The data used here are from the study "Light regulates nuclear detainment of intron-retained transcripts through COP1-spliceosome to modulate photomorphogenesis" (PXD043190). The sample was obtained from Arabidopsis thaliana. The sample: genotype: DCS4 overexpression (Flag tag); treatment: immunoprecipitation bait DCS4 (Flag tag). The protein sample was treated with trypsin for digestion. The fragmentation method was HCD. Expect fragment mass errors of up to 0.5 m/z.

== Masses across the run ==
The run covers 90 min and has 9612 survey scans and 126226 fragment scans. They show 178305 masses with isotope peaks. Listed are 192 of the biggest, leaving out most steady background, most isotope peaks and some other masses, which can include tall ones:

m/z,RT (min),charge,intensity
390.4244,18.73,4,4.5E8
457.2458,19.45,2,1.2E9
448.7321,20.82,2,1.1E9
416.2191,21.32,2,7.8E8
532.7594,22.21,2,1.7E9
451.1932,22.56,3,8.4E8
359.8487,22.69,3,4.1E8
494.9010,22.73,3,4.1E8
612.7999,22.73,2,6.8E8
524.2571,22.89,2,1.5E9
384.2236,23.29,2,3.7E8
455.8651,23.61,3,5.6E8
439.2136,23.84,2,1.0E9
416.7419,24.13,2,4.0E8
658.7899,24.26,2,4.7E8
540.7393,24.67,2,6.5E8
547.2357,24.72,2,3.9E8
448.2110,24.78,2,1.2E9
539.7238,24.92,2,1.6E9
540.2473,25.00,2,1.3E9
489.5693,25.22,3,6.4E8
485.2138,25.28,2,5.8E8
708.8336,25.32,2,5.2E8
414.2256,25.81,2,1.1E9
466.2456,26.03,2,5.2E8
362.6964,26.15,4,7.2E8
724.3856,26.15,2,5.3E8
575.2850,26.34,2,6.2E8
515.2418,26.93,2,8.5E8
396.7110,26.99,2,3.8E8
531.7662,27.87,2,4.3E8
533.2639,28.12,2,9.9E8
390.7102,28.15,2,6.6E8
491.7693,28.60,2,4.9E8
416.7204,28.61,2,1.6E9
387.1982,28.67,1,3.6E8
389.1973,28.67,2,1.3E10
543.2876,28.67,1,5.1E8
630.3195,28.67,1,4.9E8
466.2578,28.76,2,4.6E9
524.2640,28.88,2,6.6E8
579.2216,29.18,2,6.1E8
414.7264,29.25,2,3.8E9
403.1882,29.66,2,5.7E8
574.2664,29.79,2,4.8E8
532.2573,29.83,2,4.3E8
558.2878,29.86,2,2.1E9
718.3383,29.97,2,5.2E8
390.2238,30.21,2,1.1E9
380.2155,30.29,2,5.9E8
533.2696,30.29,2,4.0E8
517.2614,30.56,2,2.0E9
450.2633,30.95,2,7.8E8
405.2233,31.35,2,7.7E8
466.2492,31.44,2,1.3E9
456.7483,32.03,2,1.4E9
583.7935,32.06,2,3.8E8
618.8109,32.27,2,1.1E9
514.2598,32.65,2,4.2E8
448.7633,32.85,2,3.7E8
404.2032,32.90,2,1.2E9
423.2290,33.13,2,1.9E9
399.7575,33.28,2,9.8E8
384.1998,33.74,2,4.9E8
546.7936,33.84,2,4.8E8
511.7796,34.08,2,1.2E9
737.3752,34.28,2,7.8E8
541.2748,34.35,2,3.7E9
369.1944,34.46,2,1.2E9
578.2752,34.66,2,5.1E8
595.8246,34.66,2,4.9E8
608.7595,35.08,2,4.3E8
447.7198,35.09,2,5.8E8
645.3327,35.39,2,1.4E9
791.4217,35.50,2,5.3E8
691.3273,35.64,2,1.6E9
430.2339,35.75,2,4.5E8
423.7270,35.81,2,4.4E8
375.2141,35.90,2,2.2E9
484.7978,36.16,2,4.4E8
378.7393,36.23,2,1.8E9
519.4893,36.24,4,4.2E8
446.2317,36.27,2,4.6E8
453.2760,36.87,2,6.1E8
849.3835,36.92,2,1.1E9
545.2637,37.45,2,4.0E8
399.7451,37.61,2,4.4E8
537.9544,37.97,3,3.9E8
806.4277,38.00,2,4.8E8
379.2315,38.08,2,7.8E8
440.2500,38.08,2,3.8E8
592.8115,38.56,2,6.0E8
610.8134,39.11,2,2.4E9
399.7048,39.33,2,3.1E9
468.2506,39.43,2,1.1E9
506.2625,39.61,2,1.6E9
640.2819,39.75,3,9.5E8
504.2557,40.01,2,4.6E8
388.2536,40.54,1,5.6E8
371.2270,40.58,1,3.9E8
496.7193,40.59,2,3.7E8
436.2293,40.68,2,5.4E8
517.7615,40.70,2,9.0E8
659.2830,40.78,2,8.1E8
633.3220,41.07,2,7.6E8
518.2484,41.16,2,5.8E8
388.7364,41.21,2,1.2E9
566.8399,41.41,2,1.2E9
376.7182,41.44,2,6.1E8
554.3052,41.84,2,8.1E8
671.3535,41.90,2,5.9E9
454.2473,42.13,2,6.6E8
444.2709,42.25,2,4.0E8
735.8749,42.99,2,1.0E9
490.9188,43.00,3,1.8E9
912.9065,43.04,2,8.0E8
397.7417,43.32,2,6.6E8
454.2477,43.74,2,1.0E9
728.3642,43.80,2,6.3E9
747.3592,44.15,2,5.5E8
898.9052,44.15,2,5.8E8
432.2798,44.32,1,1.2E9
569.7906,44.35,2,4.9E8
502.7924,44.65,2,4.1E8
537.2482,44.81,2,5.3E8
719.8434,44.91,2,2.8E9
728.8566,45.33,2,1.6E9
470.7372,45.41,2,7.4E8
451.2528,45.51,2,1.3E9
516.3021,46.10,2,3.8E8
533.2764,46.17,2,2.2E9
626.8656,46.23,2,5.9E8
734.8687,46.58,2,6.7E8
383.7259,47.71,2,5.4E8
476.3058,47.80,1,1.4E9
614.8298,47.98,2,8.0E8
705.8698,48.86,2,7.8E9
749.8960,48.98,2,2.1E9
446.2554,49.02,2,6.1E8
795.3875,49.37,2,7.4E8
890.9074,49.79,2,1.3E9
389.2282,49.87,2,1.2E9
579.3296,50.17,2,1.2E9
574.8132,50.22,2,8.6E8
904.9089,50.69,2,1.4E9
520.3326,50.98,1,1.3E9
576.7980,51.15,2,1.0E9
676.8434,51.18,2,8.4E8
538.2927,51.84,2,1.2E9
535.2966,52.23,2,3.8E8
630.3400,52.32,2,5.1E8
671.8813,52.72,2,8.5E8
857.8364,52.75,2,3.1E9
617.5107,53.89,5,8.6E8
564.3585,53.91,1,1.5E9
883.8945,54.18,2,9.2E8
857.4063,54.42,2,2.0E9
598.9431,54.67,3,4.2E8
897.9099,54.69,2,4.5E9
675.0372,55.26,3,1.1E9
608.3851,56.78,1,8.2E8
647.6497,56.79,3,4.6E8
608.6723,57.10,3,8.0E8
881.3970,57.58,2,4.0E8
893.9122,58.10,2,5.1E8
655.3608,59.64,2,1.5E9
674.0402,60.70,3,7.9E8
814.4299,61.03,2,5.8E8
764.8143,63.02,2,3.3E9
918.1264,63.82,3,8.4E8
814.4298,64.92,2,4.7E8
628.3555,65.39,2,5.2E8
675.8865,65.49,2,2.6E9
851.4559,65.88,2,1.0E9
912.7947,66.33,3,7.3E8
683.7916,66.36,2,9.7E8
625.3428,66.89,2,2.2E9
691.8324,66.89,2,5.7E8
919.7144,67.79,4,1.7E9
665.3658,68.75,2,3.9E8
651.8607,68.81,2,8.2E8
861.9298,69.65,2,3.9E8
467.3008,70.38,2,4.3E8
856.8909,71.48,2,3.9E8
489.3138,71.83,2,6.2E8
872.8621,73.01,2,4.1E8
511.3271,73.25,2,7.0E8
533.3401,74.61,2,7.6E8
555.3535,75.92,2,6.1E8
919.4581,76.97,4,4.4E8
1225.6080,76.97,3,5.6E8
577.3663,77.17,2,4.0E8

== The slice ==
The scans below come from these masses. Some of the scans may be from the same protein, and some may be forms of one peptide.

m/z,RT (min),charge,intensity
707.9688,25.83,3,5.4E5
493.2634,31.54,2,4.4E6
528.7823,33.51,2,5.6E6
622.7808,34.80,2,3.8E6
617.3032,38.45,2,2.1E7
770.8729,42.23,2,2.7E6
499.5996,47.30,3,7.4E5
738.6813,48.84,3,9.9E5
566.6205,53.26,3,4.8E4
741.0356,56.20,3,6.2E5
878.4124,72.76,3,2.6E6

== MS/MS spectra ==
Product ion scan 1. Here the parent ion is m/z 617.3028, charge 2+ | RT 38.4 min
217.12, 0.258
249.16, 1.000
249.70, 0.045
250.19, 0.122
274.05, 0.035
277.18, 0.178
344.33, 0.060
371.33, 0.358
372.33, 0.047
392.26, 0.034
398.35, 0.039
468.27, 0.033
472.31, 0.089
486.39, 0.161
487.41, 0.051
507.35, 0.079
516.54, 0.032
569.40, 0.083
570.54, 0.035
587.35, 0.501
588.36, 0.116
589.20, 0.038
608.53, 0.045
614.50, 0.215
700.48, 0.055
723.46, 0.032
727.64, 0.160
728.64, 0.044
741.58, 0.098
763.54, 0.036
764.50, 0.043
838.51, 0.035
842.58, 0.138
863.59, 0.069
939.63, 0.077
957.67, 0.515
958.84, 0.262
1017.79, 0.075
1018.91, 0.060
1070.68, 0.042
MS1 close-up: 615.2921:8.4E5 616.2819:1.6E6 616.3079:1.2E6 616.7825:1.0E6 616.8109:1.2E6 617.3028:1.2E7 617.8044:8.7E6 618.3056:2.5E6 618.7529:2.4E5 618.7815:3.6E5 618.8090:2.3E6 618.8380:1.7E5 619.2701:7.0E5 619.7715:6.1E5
Sequences that fit: {"YIDDLKDPGPT": 0.99}
Ion assignments:
249.16	a2
957.67	y9
371.33	y4
958.84	y9 13C
217.12	y2
614.50	y6
277.18	b2
486.39	y5
727.64	y7
842.58	y8
507.35	b4
939.63	y9-H2O
863.59	b7
487.41	y5 13C
372.33	y4 13C
608.53	precursor-H2O^2+
728.64	y7 13C
1070.68	y10
392.26	b3
468.27	y5-H2O

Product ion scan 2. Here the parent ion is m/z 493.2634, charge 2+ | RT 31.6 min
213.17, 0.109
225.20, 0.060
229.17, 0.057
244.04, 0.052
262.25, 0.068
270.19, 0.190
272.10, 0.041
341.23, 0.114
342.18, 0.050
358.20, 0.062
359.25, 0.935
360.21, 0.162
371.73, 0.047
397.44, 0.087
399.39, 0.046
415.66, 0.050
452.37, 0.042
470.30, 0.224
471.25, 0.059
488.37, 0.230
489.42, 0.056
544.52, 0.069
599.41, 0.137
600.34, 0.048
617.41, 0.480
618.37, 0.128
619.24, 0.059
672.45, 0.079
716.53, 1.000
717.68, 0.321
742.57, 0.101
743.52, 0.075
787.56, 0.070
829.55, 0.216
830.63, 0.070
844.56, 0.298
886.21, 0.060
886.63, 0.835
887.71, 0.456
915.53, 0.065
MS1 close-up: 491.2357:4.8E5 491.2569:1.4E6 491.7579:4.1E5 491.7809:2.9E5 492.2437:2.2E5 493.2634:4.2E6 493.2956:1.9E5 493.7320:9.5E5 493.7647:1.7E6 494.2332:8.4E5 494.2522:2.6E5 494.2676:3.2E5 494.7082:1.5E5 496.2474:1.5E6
Sequences that fit: {"VGIVEEPDK": 0.99}
Ion assignments:
716.53	y6
359.25	y3
886.63	y8
617.41	y5
887.71	y8 13C
717.68	y6 13C
488.37	y4
470.30	y4-H2O
829.55	y7
270.19	b3
360.21	y3 13C
599.41	y5-H2O or a6
618.37	y5 13C
341.23	y3-H2O
830.63	y7 13C
262.25	y2
489.42	y4 13C

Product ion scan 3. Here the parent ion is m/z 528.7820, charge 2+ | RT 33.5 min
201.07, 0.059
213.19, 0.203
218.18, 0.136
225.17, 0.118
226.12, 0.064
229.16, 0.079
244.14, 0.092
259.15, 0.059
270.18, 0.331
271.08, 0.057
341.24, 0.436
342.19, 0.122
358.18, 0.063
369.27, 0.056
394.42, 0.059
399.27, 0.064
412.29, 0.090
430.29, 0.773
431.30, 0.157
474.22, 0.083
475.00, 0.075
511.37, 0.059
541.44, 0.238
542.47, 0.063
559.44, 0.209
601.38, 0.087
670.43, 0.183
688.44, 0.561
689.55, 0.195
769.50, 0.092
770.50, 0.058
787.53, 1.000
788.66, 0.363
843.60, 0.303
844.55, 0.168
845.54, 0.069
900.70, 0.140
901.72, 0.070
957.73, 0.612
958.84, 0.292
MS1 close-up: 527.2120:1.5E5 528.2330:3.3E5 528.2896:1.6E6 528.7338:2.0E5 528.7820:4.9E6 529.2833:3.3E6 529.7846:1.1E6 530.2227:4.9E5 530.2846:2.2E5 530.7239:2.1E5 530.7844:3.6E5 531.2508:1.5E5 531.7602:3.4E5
Relative to scan 2, this peptide measures about 71.04 Da heavier. Recurring here: scan 2's b3. Shifted by that mass: that scan's y3 to 430.29 (y4 here), y4 to 559.44 (y5 here), y5 to 688.44 (y6 here), y6 to 787.53 (y7 here), y7 to 900.70 (y8 here).
Sequences that fit: {"VGIVEEPDKA": 0.99}
Ion assignments:
787.53	y7
430.29	y4
957.73	y9
688.44	y6
788.66	y7 13C
270.18	b3
958.84	y9 13C
541.44	y5-H2O
559.44	y5
689.55	y6 13C
670.43	y6-H2O
431.30	y4 13C
900.70	y8
218.18	y2
769.50	y7-H2O
412.29	y4-H2O
901.72	y8 13C
394.42	y7^2+
369.27	b4

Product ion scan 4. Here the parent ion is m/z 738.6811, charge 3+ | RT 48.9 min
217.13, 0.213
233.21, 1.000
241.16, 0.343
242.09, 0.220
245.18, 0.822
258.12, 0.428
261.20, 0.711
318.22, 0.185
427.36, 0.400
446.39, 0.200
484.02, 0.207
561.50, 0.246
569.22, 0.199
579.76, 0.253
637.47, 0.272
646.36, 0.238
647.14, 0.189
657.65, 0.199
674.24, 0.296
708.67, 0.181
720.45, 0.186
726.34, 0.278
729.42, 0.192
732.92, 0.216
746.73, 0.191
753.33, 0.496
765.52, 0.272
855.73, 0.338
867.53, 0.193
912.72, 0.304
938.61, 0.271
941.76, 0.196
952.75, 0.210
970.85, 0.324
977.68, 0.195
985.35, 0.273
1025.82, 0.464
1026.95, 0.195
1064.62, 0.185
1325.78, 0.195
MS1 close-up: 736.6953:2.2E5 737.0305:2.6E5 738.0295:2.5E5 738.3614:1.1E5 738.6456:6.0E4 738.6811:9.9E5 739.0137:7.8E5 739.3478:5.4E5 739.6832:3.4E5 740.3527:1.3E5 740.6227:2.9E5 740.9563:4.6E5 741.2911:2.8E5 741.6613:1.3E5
Sequences that fit: {"IFGAGGGLGHASPDSPTLDTSEQ": 0.60}
Ion assignments:
233.21	a2
261.20	b2
1025.82	b22-H2O^2+ or b12
938.61	b11
732.92	precursor-H2O^3+
446.39	b5
977.68	y9 or y21^2+
867.53	b10
318.22	b3

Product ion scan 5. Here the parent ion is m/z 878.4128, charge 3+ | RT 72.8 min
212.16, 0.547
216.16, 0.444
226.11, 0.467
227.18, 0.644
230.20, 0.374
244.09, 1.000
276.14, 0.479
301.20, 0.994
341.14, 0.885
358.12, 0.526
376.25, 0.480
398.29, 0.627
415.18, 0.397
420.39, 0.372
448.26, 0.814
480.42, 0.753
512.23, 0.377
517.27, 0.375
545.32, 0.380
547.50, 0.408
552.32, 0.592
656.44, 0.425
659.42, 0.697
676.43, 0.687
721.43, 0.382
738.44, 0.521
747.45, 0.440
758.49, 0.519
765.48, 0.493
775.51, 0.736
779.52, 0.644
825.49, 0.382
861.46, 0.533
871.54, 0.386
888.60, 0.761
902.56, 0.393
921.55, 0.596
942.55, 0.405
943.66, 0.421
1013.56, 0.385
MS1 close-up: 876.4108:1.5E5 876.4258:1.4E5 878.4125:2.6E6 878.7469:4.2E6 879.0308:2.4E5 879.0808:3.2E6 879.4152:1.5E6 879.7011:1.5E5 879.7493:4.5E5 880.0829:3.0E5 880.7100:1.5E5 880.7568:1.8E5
Sequences that fit: {"NEGFVEVLAAQQSPENPNWFQGTA": 0.90}
Ion assignments:
244.09	b2
301.20	b3
448.26	b4
888.60	b8
775.51	b7
676.43	b6
376.25	y4
216.16	a2
547.50	b5

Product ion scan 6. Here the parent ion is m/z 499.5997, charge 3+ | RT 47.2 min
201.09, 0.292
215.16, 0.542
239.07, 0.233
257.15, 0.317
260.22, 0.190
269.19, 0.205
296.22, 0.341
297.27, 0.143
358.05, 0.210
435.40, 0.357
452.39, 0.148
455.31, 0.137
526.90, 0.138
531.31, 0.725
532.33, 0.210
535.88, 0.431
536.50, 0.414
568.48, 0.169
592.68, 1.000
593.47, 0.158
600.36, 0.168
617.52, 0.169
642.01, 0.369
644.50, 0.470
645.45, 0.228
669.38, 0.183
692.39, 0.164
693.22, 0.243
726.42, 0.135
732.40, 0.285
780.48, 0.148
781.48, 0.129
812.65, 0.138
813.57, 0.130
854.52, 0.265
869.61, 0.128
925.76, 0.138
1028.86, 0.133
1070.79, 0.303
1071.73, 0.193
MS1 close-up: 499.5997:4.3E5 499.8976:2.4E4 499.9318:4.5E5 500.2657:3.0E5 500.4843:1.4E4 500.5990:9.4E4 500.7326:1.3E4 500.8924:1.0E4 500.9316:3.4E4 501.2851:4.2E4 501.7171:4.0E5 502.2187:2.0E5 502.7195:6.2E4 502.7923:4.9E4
Sequences that fit: {"ITVLGGSHGGFLTTH": 0.99}
Ion assignments:
592.68	y12^2+
215.16	b2
535.88	y11^2+
642.01	y13^2+
435.40	y8^2+
296.22	b3-H2O
257.15	y2
732.40	y7
239.07	y2-H2O
358.05	y3 or y7-H2O^2+
600.36	y5-H2O
692.39	y14^2+
526.90	y11-H2O^2+

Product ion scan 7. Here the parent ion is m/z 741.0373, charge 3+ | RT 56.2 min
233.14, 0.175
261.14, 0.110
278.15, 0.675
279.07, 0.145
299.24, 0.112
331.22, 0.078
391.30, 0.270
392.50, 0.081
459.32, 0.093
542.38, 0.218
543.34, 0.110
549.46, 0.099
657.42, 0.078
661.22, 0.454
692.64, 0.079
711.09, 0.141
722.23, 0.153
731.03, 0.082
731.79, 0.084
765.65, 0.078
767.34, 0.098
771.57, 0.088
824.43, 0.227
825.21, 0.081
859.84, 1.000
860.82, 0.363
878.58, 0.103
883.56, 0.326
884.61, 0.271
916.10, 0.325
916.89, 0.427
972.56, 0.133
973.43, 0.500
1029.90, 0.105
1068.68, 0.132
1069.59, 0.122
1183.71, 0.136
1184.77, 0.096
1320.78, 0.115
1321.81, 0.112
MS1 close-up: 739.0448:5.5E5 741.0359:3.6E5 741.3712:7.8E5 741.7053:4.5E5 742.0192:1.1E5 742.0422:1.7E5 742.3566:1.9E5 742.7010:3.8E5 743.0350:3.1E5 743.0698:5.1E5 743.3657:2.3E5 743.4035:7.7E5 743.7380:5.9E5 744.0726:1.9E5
Sequences that fit: {"YNLIANIVHDGKPEDGYFR": 0.99}
Ion assignments:
859.84	y15^2+
278.15	b2
661.22	y11^2+
883.56	y7
916.10	y16^2+
391.30	b3
542.38	y4
1183.71	y10
972.56	y17^2+
1068.68	y9
1320.78	y11
1321.81	y11 13C
261.14	b2-NH3
1029.90	y18^2+
767.34	y13^2+
1184.77	y10 13C
657.42	y5

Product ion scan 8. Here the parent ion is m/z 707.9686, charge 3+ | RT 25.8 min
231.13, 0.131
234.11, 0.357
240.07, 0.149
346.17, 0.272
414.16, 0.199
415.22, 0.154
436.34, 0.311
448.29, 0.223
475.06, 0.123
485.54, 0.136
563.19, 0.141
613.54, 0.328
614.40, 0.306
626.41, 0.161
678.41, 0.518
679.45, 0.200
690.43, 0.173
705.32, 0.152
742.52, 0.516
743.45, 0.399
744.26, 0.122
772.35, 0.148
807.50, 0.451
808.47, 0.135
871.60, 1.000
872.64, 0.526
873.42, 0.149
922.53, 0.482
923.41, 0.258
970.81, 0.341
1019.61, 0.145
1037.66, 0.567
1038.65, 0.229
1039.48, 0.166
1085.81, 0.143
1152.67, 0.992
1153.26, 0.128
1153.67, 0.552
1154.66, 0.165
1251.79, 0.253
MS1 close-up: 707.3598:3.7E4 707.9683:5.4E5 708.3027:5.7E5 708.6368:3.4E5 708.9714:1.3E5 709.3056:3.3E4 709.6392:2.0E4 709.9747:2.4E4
Sequences that fit: {"VKGEAQEEVDDDEDDDVSK": 0.99}
Ion assignments:
871.60	b8
1152.67	y10
1037.66	y9
872.64	b8 13C
678.41	y6
742.52	b7
922.53	y8
807.50	y7
234.11	y2
970.81	b9
613.54	b6
436.34	b8^2+
923.41	y8 13C
1251.79	y11
1038.65	y9 13C
448.29	y4
679.45	y6 13C
414.16	b4
626.41	y11^2+
1085.81	b10
563.19	y5
485.54	b5
808.47	y7 13C

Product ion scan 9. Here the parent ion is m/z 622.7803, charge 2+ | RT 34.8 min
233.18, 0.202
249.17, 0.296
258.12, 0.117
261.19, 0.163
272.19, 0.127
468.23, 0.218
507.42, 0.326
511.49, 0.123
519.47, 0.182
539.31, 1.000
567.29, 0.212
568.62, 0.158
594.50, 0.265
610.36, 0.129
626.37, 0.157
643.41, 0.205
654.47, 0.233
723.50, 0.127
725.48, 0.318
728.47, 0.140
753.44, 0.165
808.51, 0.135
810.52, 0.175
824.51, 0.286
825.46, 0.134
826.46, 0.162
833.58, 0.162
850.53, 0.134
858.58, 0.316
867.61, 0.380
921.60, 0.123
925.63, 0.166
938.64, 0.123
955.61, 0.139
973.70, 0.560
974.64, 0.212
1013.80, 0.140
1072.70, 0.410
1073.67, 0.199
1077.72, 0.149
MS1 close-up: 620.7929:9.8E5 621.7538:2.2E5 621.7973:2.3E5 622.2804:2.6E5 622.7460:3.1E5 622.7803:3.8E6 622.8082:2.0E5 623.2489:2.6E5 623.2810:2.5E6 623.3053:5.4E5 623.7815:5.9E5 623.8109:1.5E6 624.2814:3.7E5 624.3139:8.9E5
Sequences that fit: {"TAVDSGAHWATE": 0.99}
Ion assignments:
973.70	y9
1072.70	y10
858.58	y8
249.17	y2
974.64	y9 13C
643.41	y5
1073.67	y10 13C
925.63	b9
753.44	y7-H2O
955.61	y9-H2O
272.19	b3

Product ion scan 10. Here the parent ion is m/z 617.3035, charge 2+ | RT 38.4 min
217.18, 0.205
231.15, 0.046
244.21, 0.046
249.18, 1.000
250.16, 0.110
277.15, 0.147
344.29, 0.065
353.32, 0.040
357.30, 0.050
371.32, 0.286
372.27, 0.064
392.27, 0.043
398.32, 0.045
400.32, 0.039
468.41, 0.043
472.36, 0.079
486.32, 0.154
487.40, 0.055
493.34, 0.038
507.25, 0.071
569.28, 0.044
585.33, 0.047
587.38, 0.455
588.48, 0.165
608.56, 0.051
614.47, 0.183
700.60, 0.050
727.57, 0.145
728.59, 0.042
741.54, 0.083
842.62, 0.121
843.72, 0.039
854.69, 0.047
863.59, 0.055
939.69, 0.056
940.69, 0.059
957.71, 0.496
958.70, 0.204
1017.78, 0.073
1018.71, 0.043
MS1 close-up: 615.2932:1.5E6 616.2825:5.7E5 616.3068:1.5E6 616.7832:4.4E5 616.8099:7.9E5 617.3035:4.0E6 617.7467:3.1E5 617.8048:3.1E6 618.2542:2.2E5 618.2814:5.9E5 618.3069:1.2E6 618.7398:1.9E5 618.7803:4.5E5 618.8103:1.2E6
The same precursor as scan 1 and at about the same time. The peaks in common include that scan's b7, y2, y4, y5, y6, y7, y8 and y9.
Sequences that fit: {"YIDDLKDPGPT": 0.99}
Ion assignments:
249.18	a2
957.71	y9
371.32	y4
217.18	y2
958.70	y9 13C
614.47	y6
486.32	y5
277.15	b2
727.57	y7
842.62	y8
1017.78	b9
507.25	b4
372.27	y4 13C
939.69	y9-H2O
863.59	b7
487.40	y5 13C
608.56	precursor-H2O^2+
468.41	y5-H2O
392.27	b3
1018.71	b9 13C
728.59	y7 13C
353.32	y4-H2O
843.72	y8 13C

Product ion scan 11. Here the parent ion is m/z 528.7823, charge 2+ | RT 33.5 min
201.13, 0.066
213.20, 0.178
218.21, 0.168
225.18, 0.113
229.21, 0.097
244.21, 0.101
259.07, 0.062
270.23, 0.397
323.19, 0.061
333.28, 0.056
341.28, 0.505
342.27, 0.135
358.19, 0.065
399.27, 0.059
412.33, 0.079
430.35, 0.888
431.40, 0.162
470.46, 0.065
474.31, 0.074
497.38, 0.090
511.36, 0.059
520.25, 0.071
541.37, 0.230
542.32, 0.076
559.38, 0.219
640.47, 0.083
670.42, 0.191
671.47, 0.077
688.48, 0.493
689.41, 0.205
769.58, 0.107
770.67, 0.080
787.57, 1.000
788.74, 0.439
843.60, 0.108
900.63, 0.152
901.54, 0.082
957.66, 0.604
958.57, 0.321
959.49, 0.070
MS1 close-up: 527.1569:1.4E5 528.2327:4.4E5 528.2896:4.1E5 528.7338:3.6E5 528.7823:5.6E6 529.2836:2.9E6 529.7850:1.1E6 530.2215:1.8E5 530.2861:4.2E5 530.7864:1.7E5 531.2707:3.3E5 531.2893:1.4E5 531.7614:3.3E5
The same precursor as scan 3 and at about the same time. Recurring here: scan 3's b3, y2, y4, y5, y6, y7, y8 and y9.
Sequences that fit: {"VGIVEEPDKA": 0.99}
Ion assignments:
787.57	y7
430.35	y4
957.66	y9
341.28	a4
688.48	y6
788.74	y7 13C
270.23	b3
958.57	y9 13C
541.37	y5-H2O
559.38	y5
689.41	y6 13C
670.42	y6-H2O
218.21	y2
431.40	y4 13C
900.63	y8
769.58	y7-H2O
901.54	y8 13C
412.33	y4-H2O
333.28	y3

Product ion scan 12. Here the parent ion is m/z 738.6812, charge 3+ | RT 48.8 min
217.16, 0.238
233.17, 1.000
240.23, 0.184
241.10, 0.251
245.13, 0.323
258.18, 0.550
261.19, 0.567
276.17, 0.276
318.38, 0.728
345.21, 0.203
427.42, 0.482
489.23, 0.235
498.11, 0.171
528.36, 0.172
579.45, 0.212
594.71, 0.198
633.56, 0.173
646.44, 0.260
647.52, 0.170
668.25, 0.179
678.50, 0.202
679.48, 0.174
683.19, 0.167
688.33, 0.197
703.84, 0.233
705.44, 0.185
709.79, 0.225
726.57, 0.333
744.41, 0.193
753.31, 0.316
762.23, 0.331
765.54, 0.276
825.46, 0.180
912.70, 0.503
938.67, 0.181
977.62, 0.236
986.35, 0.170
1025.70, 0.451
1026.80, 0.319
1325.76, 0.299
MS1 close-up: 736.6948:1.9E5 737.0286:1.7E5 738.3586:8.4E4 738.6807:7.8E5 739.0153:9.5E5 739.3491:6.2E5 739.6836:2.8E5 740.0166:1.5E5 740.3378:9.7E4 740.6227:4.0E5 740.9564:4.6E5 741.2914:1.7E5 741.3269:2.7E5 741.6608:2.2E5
Sequences that fit: {"IFGAGGGLGHASPDSPTLDTSEQ": 0.70}
Ion assignments:
233.17	a2
318.38	b3
261.19	b2
1025.70	b12
762.23	b17^2+
1026.80	b12 13C
753.31	b17-H2O^2+
276.17	y2
977.62	y9
579.45	y5
345.21	y3-H2O
938.67	b11

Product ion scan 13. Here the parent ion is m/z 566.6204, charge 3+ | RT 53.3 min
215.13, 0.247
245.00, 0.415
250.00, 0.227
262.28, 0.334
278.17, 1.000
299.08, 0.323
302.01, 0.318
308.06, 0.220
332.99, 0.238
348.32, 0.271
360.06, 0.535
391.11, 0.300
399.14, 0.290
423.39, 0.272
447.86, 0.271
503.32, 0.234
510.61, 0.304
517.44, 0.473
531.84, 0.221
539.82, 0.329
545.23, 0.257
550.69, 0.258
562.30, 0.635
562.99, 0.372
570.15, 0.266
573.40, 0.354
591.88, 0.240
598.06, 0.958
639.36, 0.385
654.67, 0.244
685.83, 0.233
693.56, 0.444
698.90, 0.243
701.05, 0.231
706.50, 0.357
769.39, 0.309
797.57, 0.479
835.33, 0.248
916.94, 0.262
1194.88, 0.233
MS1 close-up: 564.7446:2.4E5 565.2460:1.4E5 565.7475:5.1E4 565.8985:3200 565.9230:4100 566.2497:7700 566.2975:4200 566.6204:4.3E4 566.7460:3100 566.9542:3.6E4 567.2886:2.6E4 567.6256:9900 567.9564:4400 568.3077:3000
Compared with scan 7, the neutral mass is about 523.25 Da lighter. Shared peaks include scan 7's b2 and b3. Moved by the same mass, divided by the ion's charge: scan 7's y7 to 360.06 (y3 here), y9 to 545.23 (y5 here), y11 to 797.57 (y7 here), y15^2+ to 598.06 (y11^2+ here), y16^2+ to 654.67 (y12^2+ here).
Sequences that fit: {"YNLIANIVHDGKPED": 0.99}
Ion assignments:
278.17	b2
598.06	y11^2+
562.30	y10^2+
360.06	y3
797.57	y7
391.11	b3
399.14	y7^2+ or y11^3+
545.23	y5
654.67	y12^2+
250.00	a2

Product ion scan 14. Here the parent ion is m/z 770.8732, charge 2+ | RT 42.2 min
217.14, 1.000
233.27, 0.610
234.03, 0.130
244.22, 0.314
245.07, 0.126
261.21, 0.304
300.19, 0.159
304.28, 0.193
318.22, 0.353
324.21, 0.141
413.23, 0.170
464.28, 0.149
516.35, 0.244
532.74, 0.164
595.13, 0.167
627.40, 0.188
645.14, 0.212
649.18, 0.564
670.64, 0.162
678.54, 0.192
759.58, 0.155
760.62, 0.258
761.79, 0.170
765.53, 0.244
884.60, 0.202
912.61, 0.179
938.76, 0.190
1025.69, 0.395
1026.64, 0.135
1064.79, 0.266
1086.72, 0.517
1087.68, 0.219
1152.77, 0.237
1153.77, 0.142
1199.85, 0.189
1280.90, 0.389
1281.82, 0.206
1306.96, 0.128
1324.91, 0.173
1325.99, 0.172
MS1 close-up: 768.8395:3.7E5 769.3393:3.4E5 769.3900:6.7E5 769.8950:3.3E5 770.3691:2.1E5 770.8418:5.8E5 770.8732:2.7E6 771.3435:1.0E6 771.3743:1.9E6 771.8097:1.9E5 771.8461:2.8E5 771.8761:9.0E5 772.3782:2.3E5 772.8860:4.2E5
Sequences that fit: {"IFGAGGGLGHASPDSPT": 0.60}
Ion assignments:
217.14	y2
233.27	a2
1025.69	b12
1280.90	y15
318.22	b3
261.21	b2
516.35	y5
1152.77	y13
1281.82	y15 13C
304.28	y3
938.76	b11
1324.91	b15
1325.99	b15 13C
300.19	b3-H2O
1153.77	y13 13C
1026.64	b12 13C

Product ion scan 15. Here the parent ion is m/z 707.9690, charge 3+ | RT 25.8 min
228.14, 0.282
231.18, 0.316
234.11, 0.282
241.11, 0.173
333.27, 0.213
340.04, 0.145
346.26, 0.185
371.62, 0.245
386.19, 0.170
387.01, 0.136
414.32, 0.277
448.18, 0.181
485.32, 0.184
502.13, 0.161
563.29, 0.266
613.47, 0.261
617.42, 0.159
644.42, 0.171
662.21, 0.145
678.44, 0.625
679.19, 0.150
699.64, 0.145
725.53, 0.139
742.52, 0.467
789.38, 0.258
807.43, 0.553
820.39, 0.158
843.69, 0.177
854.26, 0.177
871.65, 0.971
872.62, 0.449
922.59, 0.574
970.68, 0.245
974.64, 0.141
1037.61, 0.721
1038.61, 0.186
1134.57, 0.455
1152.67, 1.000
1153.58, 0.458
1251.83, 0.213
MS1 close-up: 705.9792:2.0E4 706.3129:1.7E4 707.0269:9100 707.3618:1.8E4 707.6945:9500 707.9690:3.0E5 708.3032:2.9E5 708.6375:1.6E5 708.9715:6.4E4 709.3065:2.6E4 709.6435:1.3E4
Same precursor as scan 8 and at about the same time. Recurring here: that scan's y4, y5, y6, y7, y8, y9, y10 and y11.
Sequences that fit: {"VKGEAQEEVDDDEDDDVSK": 0.99}
Ion assignments:
1152.67	y10
871.65	b8
1037.61	y9
678.44	y6
922.59	y8
807.43	y7
742.52	b7
1153.58	y10 13C
872.62	b8 13C
234.11	y2
228.14	b2
414.32	b4
563.29	y5
613.47	b6
789.38	y7-H2O
970.68	b9
333.27	y3
1251.83	y11
1038.61	y9 13C
485.32	b5
448.18	y4
617.42	y11-H2O^2+
340.04	y6^2+
725.53	b7-NH3

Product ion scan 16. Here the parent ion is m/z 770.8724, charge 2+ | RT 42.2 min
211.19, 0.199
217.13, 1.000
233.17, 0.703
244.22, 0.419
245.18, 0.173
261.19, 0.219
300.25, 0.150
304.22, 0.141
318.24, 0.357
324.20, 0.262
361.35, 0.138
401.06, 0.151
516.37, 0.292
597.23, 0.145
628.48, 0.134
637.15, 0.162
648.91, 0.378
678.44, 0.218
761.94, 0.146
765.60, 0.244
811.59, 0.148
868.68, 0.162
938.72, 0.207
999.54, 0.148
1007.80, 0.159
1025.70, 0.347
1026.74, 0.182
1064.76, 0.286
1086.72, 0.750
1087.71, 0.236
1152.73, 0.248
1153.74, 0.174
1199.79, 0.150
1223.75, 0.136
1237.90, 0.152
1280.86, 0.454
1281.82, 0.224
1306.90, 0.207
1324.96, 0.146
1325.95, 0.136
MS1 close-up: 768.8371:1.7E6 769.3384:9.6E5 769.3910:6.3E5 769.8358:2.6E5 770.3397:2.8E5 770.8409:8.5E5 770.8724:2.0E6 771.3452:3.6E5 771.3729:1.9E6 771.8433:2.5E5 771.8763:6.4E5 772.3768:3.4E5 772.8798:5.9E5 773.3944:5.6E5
Sequences that fit: {"IFGAGGGLGHASPDSPT": 0.99}
Ion assignments:
217.13	y2
233.17	a2
1280.86	y15
318.24	b3
1025.70	b12
516.37	y5
1152.73	y13
1281.82	y15 13C
261.19	b2
938.72	b11
1306.90	b15-H2O
1026.74	b12 13C
1153.74	y13 13C
868.68	y9
1007.80	b12-H2O
1237.90	b14
300.25	b3-H2O
811.59	y8
1324.96	b15
761.94	precursor-H2O^2+
304.22	y3
361.35	a4
1325.95	b15 13C
1223.75	y14

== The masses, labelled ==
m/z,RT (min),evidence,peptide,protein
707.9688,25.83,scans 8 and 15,VKGEAQEEVDDDEDDDVSK,Uncharacterized protein AT4g22290 (O49634)
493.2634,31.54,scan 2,VGIVEEPDK,GRXS16
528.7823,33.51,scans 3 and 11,VGIVEEPDKA,GRXS16
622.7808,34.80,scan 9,TAVDSGAHWATE,AARE
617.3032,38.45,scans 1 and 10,YIDDLKDPGPT,CFBP1
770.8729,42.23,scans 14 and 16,IFGAGGGLGHASPDSPT,RPN11
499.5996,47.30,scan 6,ITVLGGSHGGFLTTH,AARE
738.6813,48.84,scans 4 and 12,IFGAGGGLGHASPDSPTLDTSEQ (uncertain),"RPN11, if the peptide is right"
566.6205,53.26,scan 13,YNLIANIVHDGKPED,Uncharacterized protein AT4g22290 (O49634)
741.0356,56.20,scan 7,YNLIANIVHDGKPEDGYFR,Uncharacterized protein AT4g22290 (O49634)
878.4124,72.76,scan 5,NEGFVEVLAAQQSPENPNWFQGTA,APS1

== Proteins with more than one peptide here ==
- Scans 2, 3 and 11: 2 peptides of Bifunctional monothiol glutaredoxin-S16, chloroplastic (GRXS16, Q8H7F6). These scans cover residues 128-137 of its 293 residues.
- Scans 6 and 9: 2 peptides of Acylamino-acid-releasing enzyme (AARE, Q84LM4). These scans cover residues 331-342 and 612-626 of its 764 residues.
- Scans 7, 8, 13 and 15: 3 peptides of Uncharacterized protein AT4g22290 (At4g22290, O49634). These scans cover residues 509-527 and 914-932 of its 974 residues.